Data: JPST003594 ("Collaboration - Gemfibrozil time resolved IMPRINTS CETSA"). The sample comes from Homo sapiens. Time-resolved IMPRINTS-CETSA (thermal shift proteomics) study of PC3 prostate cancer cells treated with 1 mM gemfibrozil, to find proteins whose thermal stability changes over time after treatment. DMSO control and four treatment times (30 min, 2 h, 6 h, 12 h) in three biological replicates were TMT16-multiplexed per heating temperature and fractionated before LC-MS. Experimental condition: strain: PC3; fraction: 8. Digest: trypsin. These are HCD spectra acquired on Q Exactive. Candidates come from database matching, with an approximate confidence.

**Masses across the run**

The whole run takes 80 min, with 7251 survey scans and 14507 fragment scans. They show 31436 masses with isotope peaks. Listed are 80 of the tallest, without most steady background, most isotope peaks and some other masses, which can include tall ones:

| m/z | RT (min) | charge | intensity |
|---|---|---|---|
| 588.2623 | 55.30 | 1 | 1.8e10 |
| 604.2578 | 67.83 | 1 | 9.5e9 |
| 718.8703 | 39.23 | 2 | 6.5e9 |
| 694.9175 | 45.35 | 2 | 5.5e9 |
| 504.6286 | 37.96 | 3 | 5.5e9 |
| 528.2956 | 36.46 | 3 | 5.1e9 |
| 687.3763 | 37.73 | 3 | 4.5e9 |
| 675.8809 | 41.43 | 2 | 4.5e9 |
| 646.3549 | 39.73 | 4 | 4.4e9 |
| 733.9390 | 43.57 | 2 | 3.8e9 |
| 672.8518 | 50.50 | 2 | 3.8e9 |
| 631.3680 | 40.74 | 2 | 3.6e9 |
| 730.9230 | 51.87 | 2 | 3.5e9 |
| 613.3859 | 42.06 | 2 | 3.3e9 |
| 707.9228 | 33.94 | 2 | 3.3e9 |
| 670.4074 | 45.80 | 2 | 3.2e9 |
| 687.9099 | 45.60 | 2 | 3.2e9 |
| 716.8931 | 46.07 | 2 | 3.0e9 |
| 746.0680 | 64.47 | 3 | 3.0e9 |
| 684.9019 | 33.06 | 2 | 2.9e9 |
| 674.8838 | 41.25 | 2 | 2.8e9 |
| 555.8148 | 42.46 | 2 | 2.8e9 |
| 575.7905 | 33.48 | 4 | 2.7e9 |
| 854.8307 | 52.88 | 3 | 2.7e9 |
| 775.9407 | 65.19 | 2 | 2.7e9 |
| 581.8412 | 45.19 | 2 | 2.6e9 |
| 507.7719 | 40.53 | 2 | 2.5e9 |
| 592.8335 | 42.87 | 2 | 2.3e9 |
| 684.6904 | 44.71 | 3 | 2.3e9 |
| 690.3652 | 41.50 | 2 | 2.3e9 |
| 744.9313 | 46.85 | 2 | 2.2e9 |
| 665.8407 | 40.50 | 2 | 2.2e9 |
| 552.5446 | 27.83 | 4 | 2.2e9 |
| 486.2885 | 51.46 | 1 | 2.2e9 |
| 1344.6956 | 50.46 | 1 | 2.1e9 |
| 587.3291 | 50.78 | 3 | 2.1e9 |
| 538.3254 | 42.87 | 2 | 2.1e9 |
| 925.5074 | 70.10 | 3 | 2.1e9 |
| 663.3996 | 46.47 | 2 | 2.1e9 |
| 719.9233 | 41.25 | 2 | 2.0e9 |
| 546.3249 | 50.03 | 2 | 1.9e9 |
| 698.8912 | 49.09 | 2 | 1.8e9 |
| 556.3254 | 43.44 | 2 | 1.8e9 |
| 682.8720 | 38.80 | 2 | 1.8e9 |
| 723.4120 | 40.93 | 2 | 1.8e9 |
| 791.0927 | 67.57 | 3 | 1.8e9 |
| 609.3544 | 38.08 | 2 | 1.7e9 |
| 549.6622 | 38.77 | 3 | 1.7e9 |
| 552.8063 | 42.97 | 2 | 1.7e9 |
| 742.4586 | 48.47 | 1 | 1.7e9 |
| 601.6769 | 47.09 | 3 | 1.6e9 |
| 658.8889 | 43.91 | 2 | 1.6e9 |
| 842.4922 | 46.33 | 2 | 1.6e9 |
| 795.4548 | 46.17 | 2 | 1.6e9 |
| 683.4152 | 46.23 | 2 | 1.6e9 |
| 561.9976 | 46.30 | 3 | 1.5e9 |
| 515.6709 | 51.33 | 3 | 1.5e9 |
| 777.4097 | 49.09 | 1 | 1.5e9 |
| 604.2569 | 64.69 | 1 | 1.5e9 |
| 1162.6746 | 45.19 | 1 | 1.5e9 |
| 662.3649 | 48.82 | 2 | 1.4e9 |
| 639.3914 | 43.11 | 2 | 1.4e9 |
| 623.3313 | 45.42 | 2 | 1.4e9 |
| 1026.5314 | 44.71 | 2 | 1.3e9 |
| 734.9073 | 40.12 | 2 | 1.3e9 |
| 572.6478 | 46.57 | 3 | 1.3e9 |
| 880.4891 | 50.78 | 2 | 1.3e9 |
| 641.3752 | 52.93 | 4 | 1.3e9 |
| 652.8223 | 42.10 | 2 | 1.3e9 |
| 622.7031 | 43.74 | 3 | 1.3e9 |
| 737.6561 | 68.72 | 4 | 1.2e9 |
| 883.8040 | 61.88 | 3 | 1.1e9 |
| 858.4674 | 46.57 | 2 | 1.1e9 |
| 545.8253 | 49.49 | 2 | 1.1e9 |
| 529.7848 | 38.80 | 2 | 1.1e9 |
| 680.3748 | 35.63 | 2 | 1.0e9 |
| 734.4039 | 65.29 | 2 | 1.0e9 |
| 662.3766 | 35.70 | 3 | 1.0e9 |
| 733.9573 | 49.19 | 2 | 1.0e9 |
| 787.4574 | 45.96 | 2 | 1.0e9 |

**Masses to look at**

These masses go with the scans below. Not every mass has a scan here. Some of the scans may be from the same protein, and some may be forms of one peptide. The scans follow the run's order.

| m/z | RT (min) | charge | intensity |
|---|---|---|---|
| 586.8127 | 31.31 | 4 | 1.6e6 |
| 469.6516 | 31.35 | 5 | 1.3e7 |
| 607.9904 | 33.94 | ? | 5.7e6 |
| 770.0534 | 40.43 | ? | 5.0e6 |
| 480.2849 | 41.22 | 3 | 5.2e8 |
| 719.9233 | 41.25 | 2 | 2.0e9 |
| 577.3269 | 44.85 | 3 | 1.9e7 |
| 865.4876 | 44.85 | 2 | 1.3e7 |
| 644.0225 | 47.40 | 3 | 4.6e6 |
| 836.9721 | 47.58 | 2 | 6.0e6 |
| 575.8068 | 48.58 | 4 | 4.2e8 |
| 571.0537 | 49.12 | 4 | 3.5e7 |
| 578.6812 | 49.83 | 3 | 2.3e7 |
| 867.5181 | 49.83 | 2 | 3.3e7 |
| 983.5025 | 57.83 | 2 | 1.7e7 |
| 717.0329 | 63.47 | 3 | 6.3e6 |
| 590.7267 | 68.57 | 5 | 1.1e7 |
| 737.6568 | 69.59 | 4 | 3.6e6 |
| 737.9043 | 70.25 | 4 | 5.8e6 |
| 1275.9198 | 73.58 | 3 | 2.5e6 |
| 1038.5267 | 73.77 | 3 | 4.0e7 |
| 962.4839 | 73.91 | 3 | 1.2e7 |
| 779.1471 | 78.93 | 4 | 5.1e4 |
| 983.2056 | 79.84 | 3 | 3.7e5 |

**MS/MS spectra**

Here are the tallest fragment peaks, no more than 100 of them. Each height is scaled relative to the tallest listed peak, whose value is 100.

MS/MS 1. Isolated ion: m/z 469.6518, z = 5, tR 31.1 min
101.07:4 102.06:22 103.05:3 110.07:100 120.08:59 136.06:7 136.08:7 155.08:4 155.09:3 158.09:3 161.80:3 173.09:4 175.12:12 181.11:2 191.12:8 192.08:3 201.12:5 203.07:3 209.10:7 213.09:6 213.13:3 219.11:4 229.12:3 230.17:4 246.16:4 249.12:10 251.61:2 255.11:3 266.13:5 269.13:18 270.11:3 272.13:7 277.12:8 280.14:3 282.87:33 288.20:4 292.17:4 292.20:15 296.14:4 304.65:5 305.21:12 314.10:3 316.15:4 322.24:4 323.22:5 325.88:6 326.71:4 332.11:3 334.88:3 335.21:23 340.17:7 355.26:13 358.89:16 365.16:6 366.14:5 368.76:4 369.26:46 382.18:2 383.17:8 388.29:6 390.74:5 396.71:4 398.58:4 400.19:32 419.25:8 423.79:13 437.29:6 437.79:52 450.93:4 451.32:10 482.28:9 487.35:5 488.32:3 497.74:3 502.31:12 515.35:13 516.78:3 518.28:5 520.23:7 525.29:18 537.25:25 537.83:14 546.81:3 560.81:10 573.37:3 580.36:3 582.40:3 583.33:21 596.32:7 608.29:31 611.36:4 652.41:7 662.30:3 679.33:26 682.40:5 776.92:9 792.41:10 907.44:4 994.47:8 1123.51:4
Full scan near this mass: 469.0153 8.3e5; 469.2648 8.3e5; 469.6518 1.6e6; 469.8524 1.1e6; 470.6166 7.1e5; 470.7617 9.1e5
Annotated peaks: Imm-Q (101.07), Imm-E (102.06), Imm-H (110.07), Imm-F (120.08), y1-NH3 (158.09), y1 (175.12), internal-AH-CO (181.11), internal-AF-CO (191.12), internal-DL-CO (201.12), internal-SD (203.07), internal-AH (209.10), internal-AF (219.11), internal-DL (229.12), internal-FE-CO (249.12), y2-NH3 (255.11), internal-HQ (266.13), y4 2+ (269.13), y2 (272.13), internal-FE (277.12), internal-AAH (280.14), b2 3+ (292.20), y5-NH3 2+ (296.14), y5 2+ (304.65), whole tag (305.21), internal-ESD-H2O (314.10), internal-SDL (316.15), internal-ESD (332.11), b3 3+ (335.21), y6 2+ (340.17), b4 3+ (358.89), b1 2+ (369.26), y3-H2O (382.18), y3-NH3 (383.17), y7 2+ (396.71), y3 (400.19), b2 2+ (437.79), b6 3+ (450.93), y9 2+ (497.74), b3 2+ (502.31), b8 3+ (518.28), y4-NH3 (520.23), y4 (537.25), b4 2+ (537.83), y5 (608.29), b5 2+ (611.36), y6-NH3 (662.30), y6 (679.33), b8 2+ (776.92), y7 (792.41), y8 (907.44), y9 (994.47), y10 (1123.51)
Best candidate: [TMTpro]-K[TMTpro]HEAFESDLAAHQD[Dehydrated]R (0.90)
Protein: Alpha-actinin-1 (ACTN1, P12814) (or a close relative)

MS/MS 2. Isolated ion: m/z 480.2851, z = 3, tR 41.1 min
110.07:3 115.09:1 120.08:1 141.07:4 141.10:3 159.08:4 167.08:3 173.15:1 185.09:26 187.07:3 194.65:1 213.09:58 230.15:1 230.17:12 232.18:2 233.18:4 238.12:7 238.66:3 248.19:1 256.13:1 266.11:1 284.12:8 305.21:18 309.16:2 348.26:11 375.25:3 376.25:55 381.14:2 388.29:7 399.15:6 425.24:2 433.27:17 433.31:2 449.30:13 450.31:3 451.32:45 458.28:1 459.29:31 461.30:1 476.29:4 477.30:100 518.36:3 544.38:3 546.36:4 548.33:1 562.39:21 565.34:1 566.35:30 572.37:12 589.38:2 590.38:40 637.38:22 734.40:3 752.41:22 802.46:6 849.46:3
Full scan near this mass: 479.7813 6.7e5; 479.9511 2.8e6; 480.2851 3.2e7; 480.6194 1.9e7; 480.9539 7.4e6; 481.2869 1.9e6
Annotated peaks: internal-DA-CO (159.08), internal-PD-CO (185.09), internal-DA (187.07), internal-PD (213.09), internal-PDA (284.12), whole tag (305.21), a1 (348.26), b1 (376.25), internal-PDAD (399.15), y5 2+ (425.24), y1-H2O (433.31), a2 (449.30), y1 (451.32), b2-H2O (459.29), b2 (477.30), y2-H2O (548.33), a3 (562.39), y2 (566.35), b3-H2O (572.37), b3 (590.38), y3 (637.38), y4-H2O (734.40), y4 (752.41), b5 (802.46), y5 (849.46)
Best candidate: [TMTpro]-ATLPDADK[TMTpro] (0.99)
Protein: Alpha-actinin-1 (ACTN1, P12814)

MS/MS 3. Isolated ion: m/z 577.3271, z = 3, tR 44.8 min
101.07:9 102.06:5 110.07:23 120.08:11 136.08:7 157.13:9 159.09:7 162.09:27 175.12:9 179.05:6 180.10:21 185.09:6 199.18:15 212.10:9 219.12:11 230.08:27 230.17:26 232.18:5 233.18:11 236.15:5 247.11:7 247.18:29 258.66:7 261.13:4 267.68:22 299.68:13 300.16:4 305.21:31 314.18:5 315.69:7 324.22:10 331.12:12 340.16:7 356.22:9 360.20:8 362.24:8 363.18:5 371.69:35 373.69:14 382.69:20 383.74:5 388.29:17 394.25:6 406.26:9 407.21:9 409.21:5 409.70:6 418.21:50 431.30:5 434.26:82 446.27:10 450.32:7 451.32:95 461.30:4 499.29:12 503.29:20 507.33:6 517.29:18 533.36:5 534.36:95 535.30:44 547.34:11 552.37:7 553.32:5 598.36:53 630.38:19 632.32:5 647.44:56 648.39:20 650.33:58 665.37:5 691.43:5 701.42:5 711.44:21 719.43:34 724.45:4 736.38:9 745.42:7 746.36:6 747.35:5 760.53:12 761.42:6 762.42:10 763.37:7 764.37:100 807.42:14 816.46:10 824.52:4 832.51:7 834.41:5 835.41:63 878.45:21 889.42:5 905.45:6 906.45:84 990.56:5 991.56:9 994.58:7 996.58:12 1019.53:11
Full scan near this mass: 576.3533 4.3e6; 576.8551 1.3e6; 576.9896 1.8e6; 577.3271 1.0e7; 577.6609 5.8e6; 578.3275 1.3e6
Annotated peaks: Imm-E (102.06), y2-CH4SO 2+ (267.68), y2 2+ (299.68), whole tag (305.21), y3-CH4SO 2+ (324.22), internal-TDN (331.12), y3 2+ (356.22), a1 (406.26), b1 (434.26), y1 (451.32), b2-H2O (517.29), y2-CH4SO (534.36), b2 (535.30), y2 (598.36), b3-H2O (632.32), y3-CH4SO (647.44), b3 (650.33), y3 (711.44), a4 (736.38), b4-H2O (746.36), b4-NH3 (747.35), y4-CH4SO (760.53), b4 (764.37), a5 (807.42), y4 (824.52), b5 (835.41), a6 (878.45), b6-NH3 (889.42), b6 (906.45), b7 (1019.53)
Best candidate: [TMTpro]-ETDNAAIIM[Oxidation]K[TMTpro] (0.99)
Protein: Glia maturation factor gamma (GMFG, O60234)

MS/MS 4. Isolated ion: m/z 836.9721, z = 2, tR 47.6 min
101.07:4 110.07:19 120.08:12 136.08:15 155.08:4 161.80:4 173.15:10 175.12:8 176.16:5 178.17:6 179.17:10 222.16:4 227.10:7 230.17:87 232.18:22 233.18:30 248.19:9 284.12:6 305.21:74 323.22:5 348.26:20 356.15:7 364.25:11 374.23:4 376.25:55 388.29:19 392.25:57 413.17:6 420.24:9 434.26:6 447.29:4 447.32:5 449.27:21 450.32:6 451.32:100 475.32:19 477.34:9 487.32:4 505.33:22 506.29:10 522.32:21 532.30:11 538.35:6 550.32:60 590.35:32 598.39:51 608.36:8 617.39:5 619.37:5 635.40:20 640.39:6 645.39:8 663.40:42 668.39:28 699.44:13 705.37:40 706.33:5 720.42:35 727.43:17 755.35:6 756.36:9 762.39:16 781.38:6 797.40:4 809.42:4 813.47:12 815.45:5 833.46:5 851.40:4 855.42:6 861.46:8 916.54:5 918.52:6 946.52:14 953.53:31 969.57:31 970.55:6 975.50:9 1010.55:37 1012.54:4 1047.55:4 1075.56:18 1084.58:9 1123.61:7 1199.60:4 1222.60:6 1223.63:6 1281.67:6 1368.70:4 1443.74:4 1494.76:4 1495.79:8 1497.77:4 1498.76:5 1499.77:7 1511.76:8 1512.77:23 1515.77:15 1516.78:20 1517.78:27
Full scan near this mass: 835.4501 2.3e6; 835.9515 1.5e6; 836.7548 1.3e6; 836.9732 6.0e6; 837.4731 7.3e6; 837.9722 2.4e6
Annotated peaks: Imm-F (120.08), internal-GPE (284.12), whole tag (305.21), internal-PEE (356.15), a1 (364.25), b1 (392.25), internal-GPEE (413.17), b2 (449.27), y1 (451.32), a3 (522.32), b3-H2O (532.30), b3 (550.32), y2 (598.39), a4 (635.40), b4-H2O (645.39), b4 (663.40), b5 (720.42), y3 (727.43), a7 (918.52), b7 (946.52), y5 (953.53), y6 (1010.55), b8 (1075.56)
Best candidate: [TMTpro]-SGTLGPEEFK[TMTpro] (0.99)
Protein: Alpha-actinin-1 (ACTN1, P12814)

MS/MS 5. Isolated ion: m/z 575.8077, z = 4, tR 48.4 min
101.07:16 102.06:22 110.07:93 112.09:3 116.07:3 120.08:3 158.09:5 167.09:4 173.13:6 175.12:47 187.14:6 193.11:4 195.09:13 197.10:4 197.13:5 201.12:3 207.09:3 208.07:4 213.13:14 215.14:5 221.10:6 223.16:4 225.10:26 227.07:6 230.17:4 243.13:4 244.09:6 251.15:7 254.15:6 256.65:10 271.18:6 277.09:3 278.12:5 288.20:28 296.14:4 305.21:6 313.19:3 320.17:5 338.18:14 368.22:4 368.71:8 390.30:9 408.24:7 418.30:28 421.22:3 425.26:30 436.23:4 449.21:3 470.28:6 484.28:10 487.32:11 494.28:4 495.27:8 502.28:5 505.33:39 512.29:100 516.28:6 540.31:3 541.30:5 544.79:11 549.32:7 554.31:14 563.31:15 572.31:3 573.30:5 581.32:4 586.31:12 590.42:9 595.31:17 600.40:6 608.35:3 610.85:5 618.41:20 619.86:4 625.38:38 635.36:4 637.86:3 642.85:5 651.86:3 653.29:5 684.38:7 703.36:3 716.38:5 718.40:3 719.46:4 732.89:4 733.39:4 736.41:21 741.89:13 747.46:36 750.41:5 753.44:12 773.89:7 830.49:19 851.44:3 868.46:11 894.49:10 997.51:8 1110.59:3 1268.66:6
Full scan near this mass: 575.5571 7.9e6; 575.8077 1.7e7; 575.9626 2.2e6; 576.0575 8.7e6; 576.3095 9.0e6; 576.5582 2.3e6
Annotated peaks: Imm-Q (101.07), Imm-E (102.06), Imm-H (110.07), Imm-R-NH3 (112.09), y1-NH3 (158.09), internal-HG-CO (167.09), internal-SI-CO (173.13), y1 (175.12), internal-TL-CO (187.14), internal-HG (195.09), internal-SH-CO (197.10), internal-TL-H2O (197.13), internal-SI (201.12), internal-SH-H2O (207.09), y3 2+ (213.13), internal-TL (215.14), internal-HL-CO (223.16), internal-SH (225.10), internal-IE (243.13), internal-DQ (244.09), internal-HL (251.15), y4 2+ (256.65), y2-NH3 (271.18), internal-EM[Oxidation] (277.09), internal-HGT-H2O (278.12), y2 (288.20), internal-HGT (296.14), whole tag (305.21), y5 2+ (313.19), internal-LSH-H2O (320.17), internal-LSH (338.18), y6-H2O 2+ (368.22), y6-NH3 2+ (368.71), a1 (390.30), y3-NH3 (408.24), b1 (418.30), y3 (425.26), b2-H2O (487.32), y4-H2O (494.28), y4-NH3 (495.27), b2 (505.33), y4 (512.29), b6 2+ (516.28), b7 2+ (544.79), b8-H2O 2+ (586.31), a3 (590.42), b8 2+ (595.31), b3-H2O (600.40), y5-NH3 (608.35), b3 (618.41), y5 (625.38), b9-H2O 2+ (642.85), b9 2+ (651.86), y12 2+ (703.36), b10 2+ (716.38), a4 (719.46), y6-NH3 (736.41), b4 (747.46), y6 (753.44), b11 2+ (773.89), b5-CH4SO (830.49), y7-NH3 (851.44), y7 (868.46), b5 (894.49), y8 (997.51), y9 (1110.59), y11 (1268.66)
Best candidate: [TMTpro]-ISIEM[Oxidation]HGTLEDQLSHLR as its M+1 isotope (0.99)
Protein: Alpha-actinin-1 (ACTN1, P12814)

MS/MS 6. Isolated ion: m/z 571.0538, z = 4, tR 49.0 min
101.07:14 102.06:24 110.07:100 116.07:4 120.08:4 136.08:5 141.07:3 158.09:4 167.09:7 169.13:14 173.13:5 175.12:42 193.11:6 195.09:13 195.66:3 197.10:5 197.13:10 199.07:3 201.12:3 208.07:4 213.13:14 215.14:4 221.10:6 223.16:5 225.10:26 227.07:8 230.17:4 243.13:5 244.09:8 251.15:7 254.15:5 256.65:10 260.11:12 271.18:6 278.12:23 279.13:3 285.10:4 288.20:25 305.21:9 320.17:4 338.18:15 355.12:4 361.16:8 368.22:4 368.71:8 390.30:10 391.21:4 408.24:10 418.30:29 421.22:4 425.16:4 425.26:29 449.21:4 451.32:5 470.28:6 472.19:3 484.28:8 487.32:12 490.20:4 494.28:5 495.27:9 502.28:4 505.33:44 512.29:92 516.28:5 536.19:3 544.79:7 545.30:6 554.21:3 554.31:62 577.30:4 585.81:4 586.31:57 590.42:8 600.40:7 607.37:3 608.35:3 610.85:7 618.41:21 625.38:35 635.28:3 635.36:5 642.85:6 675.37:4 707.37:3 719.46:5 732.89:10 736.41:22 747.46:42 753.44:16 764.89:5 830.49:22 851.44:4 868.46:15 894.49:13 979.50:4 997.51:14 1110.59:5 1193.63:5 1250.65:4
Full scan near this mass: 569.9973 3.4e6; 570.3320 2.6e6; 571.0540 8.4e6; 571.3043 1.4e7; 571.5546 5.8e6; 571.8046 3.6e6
Annotated peaks: Imm-Q (101.07), Imm-E (102.06), Imm-H (110.07), internal-GT[Dehydrated] (141.07), y1-NH3 (158.09), internal-HG-CO (167.09), internal-T[Dehydrated]L-CO (169.13), internal-SI-CO (173.13), y1 (175.12), internal-HG (195.09), internal-SH-CO (197.10), internal-T[Dehydrated]L (197.13), internal-SI (201.12), y3 2+ (213.13), internal-IE-CO (215.14), internal-HL-CO (223.16), internal-SH (225.10), internal-IE (243.13), internal-DQ (244.09), internal-HL (251.15), internal-GT[Dehydrated]L (254.15), y4 2+ (256.65), internal-HGT[Dehydrated]-H2O (260.11), y2-NH3 (271.18), internal-HGT[Dehydrated] (278.12), internal-M[Oxidation]H (285.10), y2 (288.20), whole tag (305.21), internal-LSH-H2O (320.17), internal-LSH (338.18), y6-H2O 2+ (368.22), y6-NH3 2+ (368.71), a1 (390.30), internal-HGT[Dehydrated]L (391.21), y3-NH3 (408.24), b1 (418.30), internal-M[Oxidation]HGT[Dehydrated] (425.16), y3 (425.26), b2-H2O (487.32), y4-H2O (494.28), y4-NH3 (495.27), b2 (505.33), y4 (512.29), b6 2+ (516.28), b7 2+ (544.79), b8-H2O 2+ (577.30), b8 2+ (586.31), a3 (590.42), b3-H2O (600.40), y5-H2O (607.37), y5-NH3 (608.35), b3 (618.41), y5 (625.38), b9 2+ (642.85), b10 2+ (707.37), a4 (719.46), y6-NH3 (736.41), b4 (747.46), y6 (753.44), b11 2+ (764.89), b5-CH4SO (830.49), y7-NH3 (851.44), y7 (868.46), b5 (894.49), y8-H2O (979.50), y8 (997.51), y9 (1110.59), y10 (1193.63), y11 (1250.65)
Best candidate: [TMTpro]-ISIEM[Oxidation]HGT[Dehydrated]LEDQLSHLR (0.90)
Protein: Alpha-actinin-1 (ACTN1, P12814)

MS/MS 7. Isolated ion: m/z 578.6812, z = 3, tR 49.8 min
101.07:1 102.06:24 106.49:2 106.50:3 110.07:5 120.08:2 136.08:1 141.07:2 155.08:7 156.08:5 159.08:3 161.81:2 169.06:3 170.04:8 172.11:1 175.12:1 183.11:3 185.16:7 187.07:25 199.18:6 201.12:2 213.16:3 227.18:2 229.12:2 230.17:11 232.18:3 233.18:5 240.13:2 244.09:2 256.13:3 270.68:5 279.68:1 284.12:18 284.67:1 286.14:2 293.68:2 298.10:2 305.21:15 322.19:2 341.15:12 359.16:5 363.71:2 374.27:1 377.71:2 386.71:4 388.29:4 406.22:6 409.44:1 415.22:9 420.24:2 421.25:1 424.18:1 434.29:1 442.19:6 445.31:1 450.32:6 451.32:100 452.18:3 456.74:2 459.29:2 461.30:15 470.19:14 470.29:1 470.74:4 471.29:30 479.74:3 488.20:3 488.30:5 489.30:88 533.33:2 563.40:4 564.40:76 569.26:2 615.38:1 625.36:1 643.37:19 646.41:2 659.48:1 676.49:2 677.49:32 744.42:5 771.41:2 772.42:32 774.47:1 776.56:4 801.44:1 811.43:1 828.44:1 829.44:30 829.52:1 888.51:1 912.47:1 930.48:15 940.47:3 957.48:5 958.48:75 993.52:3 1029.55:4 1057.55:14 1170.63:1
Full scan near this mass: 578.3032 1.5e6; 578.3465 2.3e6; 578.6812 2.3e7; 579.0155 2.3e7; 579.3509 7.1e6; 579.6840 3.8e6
Annotated peaks: Imm-E (102.06), internal-PG (155.08), internal-GE-CO (159.08), internal-GE-H2O (169.06), internal-VL-CO (185.16), internal-GE (187.07), internal-LL-CO (199.18), internal-EV-CO (201.12), internal-VL (213.16), internal-LL (227.18), internal-EV (229.12), internal-GEG (244.09), internal-PGE (284.12), internal-GEV (286.14), whole tag (305.21), internal-PGEG (341.15), a1 (374.27), y1-NH3 (434.29), y1 (451.32), a2 (461.30), internal-PGEGE (470.19), b2-H2O (471.29), b2 (489.30), y2 (564.40), internal-PGEGEV (569.26), a4 (615.38), b4-H2O (625.36), b4 (643.37), y3-H2O (659.48), y3 (677.49), a5 (744.42), b5 (772.42), y4 (776.56), a6 (801.44), b6-H2O (811.43), b6 (829.44), a7 (930.48), b7-H2O (940.47), b7 (958.48), a8 (1029.55), b8 (1057.55), b9 (1170.63)
Best candidate: [TMTpro]-PSPGEGEVLLK[TMTpro] (0.99)
Protein: Quinone oxidoreductase PIG3 (TP53I3, Q53FA7)

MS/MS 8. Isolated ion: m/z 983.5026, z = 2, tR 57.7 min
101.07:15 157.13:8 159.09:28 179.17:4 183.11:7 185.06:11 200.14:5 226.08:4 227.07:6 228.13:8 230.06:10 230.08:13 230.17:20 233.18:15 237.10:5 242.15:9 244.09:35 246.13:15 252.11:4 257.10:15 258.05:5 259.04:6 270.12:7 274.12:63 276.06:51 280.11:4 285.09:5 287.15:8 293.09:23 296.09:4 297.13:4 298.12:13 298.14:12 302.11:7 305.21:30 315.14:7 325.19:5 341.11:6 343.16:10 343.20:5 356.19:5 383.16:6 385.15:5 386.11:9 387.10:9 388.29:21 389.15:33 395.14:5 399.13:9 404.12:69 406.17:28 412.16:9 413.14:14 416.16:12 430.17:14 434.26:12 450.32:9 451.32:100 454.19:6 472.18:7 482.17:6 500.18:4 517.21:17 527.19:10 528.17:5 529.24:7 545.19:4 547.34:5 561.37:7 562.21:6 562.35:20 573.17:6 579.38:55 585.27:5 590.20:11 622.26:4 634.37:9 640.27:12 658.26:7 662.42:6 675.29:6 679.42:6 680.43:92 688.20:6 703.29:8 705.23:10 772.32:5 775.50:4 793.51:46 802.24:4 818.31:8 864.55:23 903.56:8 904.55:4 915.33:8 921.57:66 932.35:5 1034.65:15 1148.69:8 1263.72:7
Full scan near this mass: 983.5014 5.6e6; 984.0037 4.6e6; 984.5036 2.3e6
Annotated peaks: Imm-Q (101.07), Imm-W (159.09), internal-NL-CO (200.14), internal-NL (228.13), internal-DN (230.08), internal-LGA (242.15), internal-DQ (244.09), a2 (246.13), b2 (274.12), internal-C[Carbamidomethyl]D (276.06), internal-QW-CO (287.15), internal-WD (302.11), whole tag (305.21), internal-QW (315.14), internal-LTQ-H2O (325.19), internal-DNL (343.16), internal-LTQ (343.20), internal-NLGA (356.19), b3 (389.15), internal-C[Carbamidomethyl]DQ (404.12), internal-WDN (416.16), internal-DQW (430.17), y1 (451.32), b4-NH3 (500.18), b4 (517.21), internal-WDNL (529.24), y2-H2O (561.37), y2-NH3 (562.35), y2 (579.38), internal-C[Carbamidomethyl]DQW (590.20), y3-H2O (662.42), a5 (675.29), y3 (680.43), b5 (703.29), y4-H2O (775.50), y4 (793.51), b6 (818.31), y5 (864.55), y6-H2O (903.56), y6-NH3 (904.55), b7-NH3 (915.33), y6 (921.57), b7 (932.35), y7 (1034.65), y8 (1148.69), y9 (1263.72)
Best candidate: IC[Carbamidomethyl]DQWDNLGALTQK[TMTpro] (0.99)
Protein: Alpha-actinin-1 (ACTN1, P12814)

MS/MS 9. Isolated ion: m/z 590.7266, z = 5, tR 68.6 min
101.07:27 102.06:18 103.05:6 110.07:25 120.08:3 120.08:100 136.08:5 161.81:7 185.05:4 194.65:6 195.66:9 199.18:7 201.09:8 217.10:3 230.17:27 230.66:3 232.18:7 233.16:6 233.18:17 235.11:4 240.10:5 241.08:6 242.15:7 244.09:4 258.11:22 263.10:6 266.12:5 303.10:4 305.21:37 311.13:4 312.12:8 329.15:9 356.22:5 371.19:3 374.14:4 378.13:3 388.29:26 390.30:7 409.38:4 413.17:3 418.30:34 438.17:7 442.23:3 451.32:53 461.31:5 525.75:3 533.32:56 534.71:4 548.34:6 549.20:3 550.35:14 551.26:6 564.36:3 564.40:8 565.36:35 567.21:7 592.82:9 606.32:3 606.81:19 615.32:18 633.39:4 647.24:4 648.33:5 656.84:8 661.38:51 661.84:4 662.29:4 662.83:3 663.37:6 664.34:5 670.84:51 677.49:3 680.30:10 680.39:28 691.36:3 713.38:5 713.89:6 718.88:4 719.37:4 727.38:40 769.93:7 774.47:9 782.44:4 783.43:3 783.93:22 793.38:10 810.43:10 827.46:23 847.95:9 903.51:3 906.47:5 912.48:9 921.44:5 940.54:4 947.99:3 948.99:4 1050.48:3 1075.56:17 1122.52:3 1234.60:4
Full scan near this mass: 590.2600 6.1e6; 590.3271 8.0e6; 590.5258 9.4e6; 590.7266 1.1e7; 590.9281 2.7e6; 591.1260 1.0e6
Annotated peaks: Imm-Q (101.07), Imm-E (102.06), Imm-H (110.07), Imm-F (120.08), internal-EA (201.09), internal-FD-CO (235.11), internal-QE-H2O (240.10), internal-QL (242.15), internal-DQ (244.09), internal-QE (258.11), internal-FD (263.10), internal-HQ (266.12), whole tag (305.21), internal-QEA-H2O (311.13), internal-QEA (329.15), internal-QLE (371.19), a1 (390.30), b1 (418.30), internal-GDHQ (438.17), internal-IQEA (442.23), y1 (451.32), b2 (533.32), y2-NH3 (548.34), y2 (565.36), b8 2+ (606.81), a3 (633.39), b3 (661.38), b9-H2O 2+ (661.84), y14 3+ (663.37), b9 2+ (670.84), y3 (680.39), b10 2+ (727.38), b4 (774.47), b11 2+ (783.93), y4-NH3 (810.43), y4 (827.46), b12 2+ (847.95), b5 (903.51), b13 2+ (912.48), y5 (940.54), b14 2+ (947.99), b7 (1075.56)
Best candidate: [TMTpro]-IDQLEGDHQLIQEALIFDNK[TMTpro] as its M+2 isotope (0.99)
Protein: Alpha-actinin-1 (ACTN1, P12814)

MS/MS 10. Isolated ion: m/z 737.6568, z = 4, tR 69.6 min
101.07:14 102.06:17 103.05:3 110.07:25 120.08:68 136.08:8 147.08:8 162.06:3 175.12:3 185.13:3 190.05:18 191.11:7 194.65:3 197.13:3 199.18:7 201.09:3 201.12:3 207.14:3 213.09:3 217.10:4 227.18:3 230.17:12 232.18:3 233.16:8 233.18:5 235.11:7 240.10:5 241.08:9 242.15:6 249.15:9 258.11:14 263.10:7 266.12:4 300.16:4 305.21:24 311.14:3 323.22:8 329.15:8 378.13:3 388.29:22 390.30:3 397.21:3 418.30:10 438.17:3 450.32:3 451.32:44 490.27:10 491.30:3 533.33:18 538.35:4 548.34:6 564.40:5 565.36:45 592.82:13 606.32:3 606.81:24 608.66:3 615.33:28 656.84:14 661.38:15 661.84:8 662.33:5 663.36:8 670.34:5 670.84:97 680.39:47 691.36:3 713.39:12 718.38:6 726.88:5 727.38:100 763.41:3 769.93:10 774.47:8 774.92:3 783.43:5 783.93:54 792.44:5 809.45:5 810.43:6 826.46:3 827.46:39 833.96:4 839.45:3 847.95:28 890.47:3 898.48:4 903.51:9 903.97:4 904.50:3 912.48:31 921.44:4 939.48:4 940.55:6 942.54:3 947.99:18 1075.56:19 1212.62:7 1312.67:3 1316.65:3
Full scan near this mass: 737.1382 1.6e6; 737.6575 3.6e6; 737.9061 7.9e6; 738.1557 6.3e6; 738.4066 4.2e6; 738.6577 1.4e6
Annotated peaks: Imm-Q (101.07), Imm-E (102.06), Imm-H (110.07), Imm-F (120.08), internal-AL (185.13), internal-LI-CO (199.18), internal-EA (201.09), internal-LI (227.18), internal-FD-CO (235.11), internal-QE-H2O (240.10), internal-QL (242.15), internal-QE (258.11), internal-FD (263.10), internal-HQ (266.12), internal-LEG (300.16), whole tag (305.21), internal-QEA-H2O (311.14), internal-QEA (329.15), a1 (390.30), b1 (418.30), internal-GDHQ (438.17), y1 (451.32), b2 (533.33), y2-NH3 (548.34), y2 (565.36), b8 2+ (606.81), b3 (661.38), b9-H2O 2+ (661.84), b9-NH3 2+ (662.33), y14 3+ (663.36), b9 2+ (670.84), y3 (680.39), b10-H2O 2+ (718.38), b10 2+ (727.38), b4 (774.47), b11-H2O 2+ (774.92), b11 2+ (783.93), y4-H2O (809.45), y4-NH3 (810.43), y4 (827.46), b12-NH3 2+ (839.45), b12 2+ (847.95), b5 (903.51), b13-NH3 2+ (903.97), b13 2+ (912.48), b14-NH3 2+ (939.48), y5 (940.55), b14 2+ (947.99), b7 (1075.56), b8 (1212.62)
Best candidate: [TMTpro]-IDQLEGDHQLIQEALIFDNK[TMTpro] (0.99)
Protein: Alpha-actinin-1 (ACTN1, P12814)

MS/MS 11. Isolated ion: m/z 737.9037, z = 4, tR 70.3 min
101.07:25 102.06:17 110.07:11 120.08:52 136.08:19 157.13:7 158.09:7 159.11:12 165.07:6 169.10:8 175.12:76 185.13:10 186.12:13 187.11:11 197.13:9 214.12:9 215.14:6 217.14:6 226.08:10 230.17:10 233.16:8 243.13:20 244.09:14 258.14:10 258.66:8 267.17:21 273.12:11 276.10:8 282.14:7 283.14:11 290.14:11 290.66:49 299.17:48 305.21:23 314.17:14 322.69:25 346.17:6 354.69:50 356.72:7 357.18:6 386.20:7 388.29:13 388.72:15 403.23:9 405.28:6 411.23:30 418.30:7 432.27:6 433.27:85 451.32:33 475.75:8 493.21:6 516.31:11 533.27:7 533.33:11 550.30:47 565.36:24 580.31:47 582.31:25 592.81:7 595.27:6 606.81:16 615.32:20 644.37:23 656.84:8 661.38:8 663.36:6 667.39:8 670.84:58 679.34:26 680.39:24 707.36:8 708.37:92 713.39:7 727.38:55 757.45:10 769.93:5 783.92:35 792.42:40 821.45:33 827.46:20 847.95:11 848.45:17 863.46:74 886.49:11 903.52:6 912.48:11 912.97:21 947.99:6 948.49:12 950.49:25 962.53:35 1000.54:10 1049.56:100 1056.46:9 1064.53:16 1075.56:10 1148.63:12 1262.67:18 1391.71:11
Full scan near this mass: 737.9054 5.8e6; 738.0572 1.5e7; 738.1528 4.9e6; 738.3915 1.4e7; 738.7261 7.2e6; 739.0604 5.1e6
Annotated peaks: Imm-Q (101.07), Imm-E (102.06), Imm-H (110.07), Imm-F (120.08), whole tag (305.21), internal-EAL (314.17), internal-DQL (357.18), b1 (418.30), y1 (451.32), b2 (533.33), y2 (565.36), b8 2+ (606.81), b3 (661.38), y14 3+ (663.36), b9 2+ (670.84), y3 (680.39), b10 2+ (727.38), b11 2+ (783.92), y4 (827.46), b12 2+ (847.95), b12 2+ iso1 (848.45), b5 (903.52), b13 2+ (912.48), b13 2+ iso1 (912.97), b14 2+ (947.99), b14 2+ iso1 (948.49), b7 (1075.56)
Best candidate: [TMTpro]-IDQLEGDHQLIQEALIFDNK[TMTpro] as its M+1 isotope (0.55); else [TMTpro]-IDQLEGDHQLIQ[Deamidated]EALIFDNK[TMTpro] (0.35)
The 1 Da shift has two readings: isotope or deamidation.
Protein: Alpha-actinin-1 (ACTN1, P12814)

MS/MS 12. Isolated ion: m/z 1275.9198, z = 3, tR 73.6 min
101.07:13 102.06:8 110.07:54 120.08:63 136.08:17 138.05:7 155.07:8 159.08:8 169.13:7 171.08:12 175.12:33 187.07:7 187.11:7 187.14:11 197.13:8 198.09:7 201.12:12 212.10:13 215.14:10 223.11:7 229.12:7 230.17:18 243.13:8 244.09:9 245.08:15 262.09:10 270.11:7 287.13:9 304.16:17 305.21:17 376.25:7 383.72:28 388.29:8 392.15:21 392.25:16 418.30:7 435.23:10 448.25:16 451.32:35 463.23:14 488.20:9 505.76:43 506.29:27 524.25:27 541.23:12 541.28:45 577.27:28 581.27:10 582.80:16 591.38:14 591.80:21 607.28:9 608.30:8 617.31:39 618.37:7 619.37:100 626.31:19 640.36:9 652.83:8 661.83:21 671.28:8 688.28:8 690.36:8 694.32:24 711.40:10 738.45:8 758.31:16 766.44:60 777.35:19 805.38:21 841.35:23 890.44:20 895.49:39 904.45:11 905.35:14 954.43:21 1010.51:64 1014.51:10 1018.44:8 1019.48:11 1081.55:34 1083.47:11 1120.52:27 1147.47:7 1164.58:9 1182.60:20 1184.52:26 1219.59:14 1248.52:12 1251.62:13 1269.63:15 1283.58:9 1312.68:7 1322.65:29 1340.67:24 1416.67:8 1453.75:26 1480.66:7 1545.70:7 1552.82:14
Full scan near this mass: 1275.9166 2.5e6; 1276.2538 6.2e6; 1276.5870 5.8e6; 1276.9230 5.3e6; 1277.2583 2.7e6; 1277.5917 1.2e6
Annotated peaks: Imm-Q (101.07), Imm-E (102.06), Imm-F (120.08), Imm-Y (136.08), y1 (175.12), y2-NH3 (287.13), y2 (304.16), whole tag (305.21), internal-FED (392.15), b1 (392.25), b2 (506.29), y4 (524.25), a3 (591.38), b3 (619.37), a4 (738.45), b4 (766.44), b5 (895.49), y7 (905.35), b6 (1010.51), y8 (1018.44), b7 (1081.55), y9 (1147.47), b8-H2O (1164.58), b8 (1182.60), y10 (1248.52), b9-H2O (1251.62), b9 (1269.63), b10-H2O (1322.65), b10 (1340.67), b11 (1453.75), b12 (1552.82)
Best candidate: [TMTpro]-SNLFEDATSALVTGQSYENM[Oxidation]VTEIMSM[Dioxidation]GYER (0.55); else [TMTpro]-SNLFEDATSALVTGQSYENM[Oxidation]VTEIM[Dioxidation]SMGYER (0.35)
Positional isomers that this scan does not fully resolve.
Protein: UV excision repair protein RAD23 homolog B (RAD23B, P54727)

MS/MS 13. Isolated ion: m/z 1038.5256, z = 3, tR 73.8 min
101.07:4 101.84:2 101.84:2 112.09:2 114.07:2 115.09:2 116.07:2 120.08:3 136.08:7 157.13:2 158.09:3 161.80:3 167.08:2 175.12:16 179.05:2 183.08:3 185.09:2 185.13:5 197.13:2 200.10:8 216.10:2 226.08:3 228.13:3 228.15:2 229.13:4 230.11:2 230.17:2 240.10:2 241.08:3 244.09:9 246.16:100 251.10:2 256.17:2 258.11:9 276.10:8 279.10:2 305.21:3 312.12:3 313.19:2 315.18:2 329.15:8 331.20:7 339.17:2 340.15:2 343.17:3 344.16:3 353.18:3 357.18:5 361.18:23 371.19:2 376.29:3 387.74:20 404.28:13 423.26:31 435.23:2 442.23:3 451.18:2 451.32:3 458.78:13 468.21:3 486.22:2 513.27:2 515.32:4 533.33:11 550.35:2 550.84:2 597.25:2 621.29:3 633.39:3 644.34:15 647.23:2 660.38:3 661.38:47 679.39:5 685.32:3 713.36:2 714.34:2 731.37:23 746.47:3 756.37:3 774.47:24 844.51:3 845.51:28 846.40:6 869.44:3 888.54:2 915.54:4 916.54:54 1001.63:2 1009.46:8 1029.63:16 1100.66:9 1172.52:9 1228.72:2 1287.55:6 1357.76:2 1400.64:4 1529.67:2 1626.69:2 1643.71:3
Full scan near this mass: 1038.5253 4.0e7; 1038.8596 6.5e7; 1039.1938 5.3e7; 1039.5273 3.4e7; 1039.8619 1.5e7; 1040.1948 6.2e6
Annotated peaks: Imm-Q (101.07), Imm-R-NH3 (112.09), Imm-Y (136.08), internal-IA-CO (157.13), y1-NH3 (158.09), internal-SP-H2O (167.08), y1 (175.12), internal-SP (185.09), internal-IA (185.13), internal-AQ (200.10), internal-NE-CO (216.10), internal-NE-H2O (226.08), internal-LN (228.13), y2-H2O (228.15), y2-NH3 (229.13), internal-EQ-CO (230.11), internal-EQ-H2O (240.10), internal-NE (244.09), y2 (246.16), internal-DY-CO (251.10), internal-IAA (256.17), internal-EQ (258.11), internal-DY (279.10), whole tag (305.21), internal-QIA (313.19), internal-AQE (329.15), internal-ELN-H2O (339.17), y3-H2O (343.17), y3-NH3 (344.16), internal-EQI-H2O (353.18), internal-ELN (357.18), y3 (361.18), internal-EQI (371.19), a1 (376.29), b1 (404.28), internal-EQIA (442.23), internal-ELNE (486.22), b2-H2O (515.32), b2 (533.33), a3 (633.39), y6 (644.34), b3 (661.38), y7-H2O (713.36), y7-NH3 (714.34), y7 (731.37), a4 (746.47), b4 (774.47), b5 (845.51), y8 (846.40), a6 (888.54), b6 (916.54), a7 (1001.63), y9 (1009.46), b7 (1029.63), b8 (1100.66), y10 (1172.52), b9 (1228.72), y11 (1287.55), b10 (1357.76), y12 (1400.64), y13 (1529.67), y14-NH3 (1626.69), y14 (1643.71)
Best candidate: [TMTpro]-VEQIAAIAQELNELDYYDSPSVN[Deamidated]AR (0.99)
Protein: Alpha-actinin-1 (ACTN1, P12814)

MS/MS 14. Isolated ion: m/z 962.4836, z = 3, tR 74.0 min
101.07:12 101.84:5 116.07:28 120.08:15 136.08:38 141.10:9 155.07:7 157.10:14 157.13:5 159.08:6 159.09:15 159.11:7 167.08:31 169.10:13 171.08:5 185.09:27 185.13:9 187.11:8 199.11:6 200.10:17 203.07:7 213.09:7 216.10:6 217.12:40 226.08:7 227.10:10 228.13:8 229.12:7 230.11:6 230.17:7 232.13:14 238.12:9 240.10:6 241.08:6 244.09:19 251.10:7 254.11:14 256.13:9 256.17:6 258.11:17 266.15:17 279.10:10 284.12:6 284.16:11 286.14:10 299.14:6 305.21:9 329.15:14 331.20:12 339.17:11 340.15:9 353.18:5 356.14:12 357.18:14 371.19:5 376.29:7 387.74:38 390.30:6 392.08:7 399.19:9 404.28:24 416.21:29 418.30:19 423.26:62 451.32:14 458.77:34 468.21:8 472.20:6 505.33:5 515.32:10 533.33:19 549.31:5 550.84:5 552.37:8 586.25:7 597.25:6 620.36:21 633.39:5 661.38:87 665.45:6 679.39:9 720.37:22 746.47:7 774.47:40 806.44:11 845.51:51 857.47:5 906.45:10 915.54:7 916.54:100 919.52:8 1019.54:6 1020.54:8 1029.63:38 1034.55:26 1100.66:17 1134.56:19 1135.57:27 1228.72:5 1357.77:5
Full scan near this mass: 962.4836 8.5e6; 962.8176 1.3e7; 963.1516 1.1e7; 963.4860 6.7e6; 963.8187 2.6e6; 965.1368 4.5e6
Relative to scan 13, this peptide measures about 228.13 Da lighter. Shared peaks include that scan's b3, b4, b5, b6, b7, b8, b9 and b10. Shifted by that mass: that scan's y6 to 416.21 (y4 here).
Annotated peaks: Imm-Q (101.07), Imm-Y (136.08), y2 (232.13), internal-IAA (256.17), internal-PSV-H2O (266.15), internal-PSV (284.16), whole tag (305.21), internal-AQE (329.15), internal-ELN-H2O (339.17), internal-EQI-H2O (353.18), internal-ELN (357.18), internal-EQI (371.19), a1 (376.29), y4-NH3 (399.19), b1 (404.28), y4 (416.21), internal-NELD (472.20), a2 (505.33), b2-H2O (515.32), b2 (533.33), a3 (633.39), b3 (661.38), a4 (746.47), b4 (774.47), b5 (845.51), b6 (916.54), b7 (1029.63), b8 (1100.66), b9 (1228.72), b10 (1357.77)
Best candidate: [TMTpro]-VEQIAAIAQELNELDYYDSPSVN (0.99)
Protein: Alpha-actinin-1 (ACTN1, P12814)

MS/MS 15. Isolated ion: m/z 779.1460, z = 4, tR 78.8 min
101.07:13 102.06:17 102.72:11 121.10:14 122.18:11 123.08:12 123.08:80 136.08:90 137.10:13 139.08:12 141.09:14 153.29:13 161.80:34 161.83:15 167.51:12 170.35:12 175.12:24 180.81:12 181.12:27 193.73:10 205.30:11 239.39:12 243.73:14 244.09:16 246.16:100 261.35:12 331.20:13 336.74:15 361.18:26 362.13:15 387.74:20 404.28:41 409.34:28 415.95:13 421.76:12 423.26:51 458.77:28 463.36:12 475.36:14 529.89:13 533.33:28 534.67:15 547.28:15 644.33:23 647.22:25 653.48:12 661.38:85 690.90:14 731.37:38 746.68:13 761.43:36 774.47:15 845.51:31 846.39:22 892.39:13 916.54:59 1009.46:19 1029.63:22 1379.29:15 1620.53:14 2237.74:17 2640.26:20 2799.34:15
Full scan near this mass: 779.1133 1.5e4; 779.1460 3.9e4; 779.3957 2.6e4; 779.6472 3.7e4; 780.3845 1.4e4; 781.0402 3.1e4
The same neutral mass as scan 13, in a different charge state, but 5 min later. Recurring here: scan 13's b7, y1, y2, y3, y6, y7, y8 and y9.
Annotated peaks: Imm-Q (101.07), Imm-E (102.06), Imm-Y (136.08), y1 (175.12), internal-NE (244.09), y2 (246.16), y3 (361.18), b1 (404.28), b2 (533.33), y5 (547.28), y6 (644.33), b3 (661.38), y7 (731.37), b4 (774.47), b5 (845.51), y8 (846.39), b6 (916.54), y9 (1009.46), b7 (1029.63)
Best candidate: [TMTpro]-VEQIAAIAQELNELDYYDSPSVN[Deamidated]AR (0.99)
Protein: Alpha-actinin-1 (ACTN1, P12814)

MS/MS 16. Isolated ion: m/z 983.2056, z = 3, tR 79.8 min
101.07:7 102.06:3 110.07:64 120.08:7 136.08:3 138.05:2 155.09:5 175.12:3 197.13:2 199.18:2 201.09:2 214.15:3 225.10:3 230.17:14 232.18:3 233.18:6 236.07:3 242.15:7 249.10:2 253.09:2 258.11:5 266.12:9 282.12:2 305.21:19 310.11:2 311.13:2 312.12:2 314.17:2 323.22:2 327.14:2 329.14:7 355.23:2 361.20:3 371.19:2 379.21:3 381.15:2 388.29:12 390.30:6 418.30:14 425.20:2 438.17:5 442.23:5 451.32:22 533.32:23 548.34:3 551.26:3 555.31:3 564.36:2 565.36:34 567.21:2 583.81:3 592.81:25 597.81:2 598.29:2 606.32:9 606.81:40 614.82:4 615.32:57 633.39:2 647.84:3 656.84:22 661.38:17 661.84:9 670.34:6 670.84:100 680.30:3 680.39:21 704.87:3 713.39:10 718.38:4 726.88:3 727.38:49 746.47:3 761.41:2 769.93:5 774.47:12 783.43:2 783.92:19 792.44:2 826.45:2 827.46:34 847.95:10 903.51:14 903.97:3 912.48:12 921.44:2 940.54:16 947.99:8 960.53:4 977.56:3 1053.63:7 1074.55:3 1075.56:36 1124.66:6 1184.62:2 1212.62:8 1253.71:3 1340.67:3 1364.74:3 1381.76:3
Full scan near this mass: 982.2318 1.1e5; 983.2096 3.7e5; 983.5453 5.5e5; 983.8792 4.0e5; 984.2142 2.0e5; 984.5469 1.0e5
Same neutral mass as scan 10, in a different charge state, but 10 min later. Shared peaks include that scan's b12 2+, b13 2+, b14 2+, y1, y2, y3, y4 and y5.
Annotated peaks: Imm-Q (101.07), Imm-E (102.06), Imm-H (110.07), Imm-F (120.08), internal-EA (201.09), internal-QL-CO (214.15), internal-DH-CO (225.10), internal-QL (242.15), internal-DH (253.09), internal-QE (258.11), internal-HQ (266.12), whole tag (305.21), internal-GDH (310.11), internal-QEA-H2O (311.13), internal-EAL (314.17), internal-QEA (329.14), internal-QLI (355.23), internal-QLE (371.19), internal-HQL (379.21), internal-DHQ (381.15), a1 (390.30), b1 (418.30), internal-GDHQ (438.17), internal-IQEA (442.23), y1 (451.32), b2 (533.32), y2-NH3 (548.34), y2 (565.36), b8-H2O 2+ (597.81), b8-NH3 2+ (598.29), b8 2+ (606.81), a3 (633.39), b3 (661.38), b9-H2O 2+ (661.84), b9 2+ (670.84), y3 (680.39), b10-H2O 2+ (718.38), b10 2+ (727.38), a4 (746.47), b4 (774.47), b11 2+ (783.92), y4 (827.46), b12 2+ (847.95), b5 (903.51), b13-NH3 2+ (903.97), b13 2+ (912.48), y5 (940.54), b14 2+ (947.99), b6 (960.53), y6 (1053.63), b7 (1075.56), y7 (1124.66), a8 (1184.62), b8 (1212.62), y8 (1253.71), b9 (1340.67), y9-NH3 (1364.74), y9 (1381.76)
Best candidate: [TMTpro]-IDQLEGDHQLIQEALIFDNK[TMTpro] (0.99)
Protein: Alpha-actinin-1 (ACTN1, P12814)

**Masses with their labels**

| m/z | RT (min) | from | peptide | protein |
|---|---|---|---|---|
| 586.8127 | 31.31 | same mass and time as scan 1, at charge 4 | [TMTpro]-K[TMTpro]HEAFESDLAAHQD[Dehydrated]R | ACTN1 (or a close relative) |
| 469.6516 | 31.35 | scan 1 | [TMTpro]-K[TMTpro]HEAFESDLAAHQD[Dehydrated]R | ACTN1 (or a close relative) |
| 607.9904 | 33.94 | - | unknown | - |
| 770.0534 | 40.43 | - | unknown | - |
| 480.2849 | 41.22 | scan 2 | [TMTpro]-ATLPDADK[TMTpro] | ACTN1 |
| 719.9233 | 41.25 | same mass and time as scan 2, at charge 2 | [TMTpro]-ATLPDADK[TMTpro] | ACTN1 |
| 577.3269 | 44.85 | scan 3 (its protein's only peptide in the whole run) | [TMTpro]-ETDNAAIIM[Oxidation]K[TMTpro] | GMFG (rests on one peptide) |
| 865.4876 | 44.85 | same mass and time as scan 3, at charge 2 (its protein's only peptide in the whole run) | [TMTpro]-ETDNAAIIM[Oxidation]K[TMTpro] | GMFG (rests on one peptide) |
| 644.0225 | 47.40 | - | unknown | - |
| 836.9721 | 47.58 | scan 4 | [TMTpro]-SGTLGPEEFK[TMTpro] | ACTN1 |
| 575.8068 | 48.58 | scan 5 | [TMTpro]-ISIEM[Oxidation]HGTLEDQLSHLR as its M+1 isotope | ACTN1 |
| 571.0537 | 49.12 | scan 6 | [TMTpro]-ISIEM[Oxidation]HGT[Dehydrated]LEDQLSHLR | ACTN1 |
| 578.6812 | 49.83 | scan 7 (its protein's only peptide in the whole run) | [TMTpro]-PSPGEGEVLLK[TMTpro] | TP53I3 (rests on one peptide) |
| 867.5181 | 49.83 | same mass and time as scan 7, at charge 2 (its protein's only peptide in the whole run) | [TMTpro]-PSPGEGEVLLK[TMTpro] | TP53I3 (rests on one peptide) |
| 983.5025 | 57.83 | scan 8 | IC[Carbamidomethyl]DQWDNLGALTQK[TMTpro] | ACTN1 |
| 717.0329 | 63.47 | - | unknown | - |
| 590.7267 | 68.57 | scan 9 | [TMTpro]-IDQLEGDHQLIQEALIFDNK[TMTpro] as its M+2 isotope | ACTN1 |
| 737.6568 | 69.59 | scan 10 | [TMTpro]-IDQLEGDHQLIQEALIFDNK[TMTpro] | ACTN1 |
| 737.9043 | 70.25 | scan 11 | [TMTpro]-IDQLEGDHQLIQEALIFDNK[TMTpro] as its M+1 isotope (uncertain) | ACTN1 |
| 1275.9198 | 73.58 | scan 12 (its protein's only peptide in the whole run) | [TMTpro]-SNLFEDATSALVTGQSYENM[Oxidation]VTEIMSM[Dioxidation]GYER (site uncertain) | RAD23B (rests on one peptide) |
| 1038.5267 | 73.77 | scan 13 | [TMTpro]-VEQIAAIAQELNELDYYDSPSVN[Deamidated]AR | ACTN1 |
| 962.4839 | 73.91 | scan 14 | [TMTpro]-VEQIAAIAQELNELDYYDSPSVN | ACTN1 |
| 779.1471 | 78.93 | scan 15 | [TMTpro]-VEQIAAIAQELNELDYYDSPSVN[Deamidated]AR | ACTN1 |
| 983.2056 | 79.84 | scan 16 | [TMTpro]-IDQLEGDHQLIQEALIFDNK[TMTpro] | ACTN1 |

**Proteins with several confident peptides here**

- Scans 1, 2, 4, 5, 6, 8, 9, 10, 11, 13, 14, 15 and 16: 8 peptides of Alpha-actinin-1 (ACTN1, P12814). These scans cover residues 436-475, 479-492, 556-563, 656-672, 685-704 and 763-772 of its 892 residues. 1 of the peptides could also come from a close relative.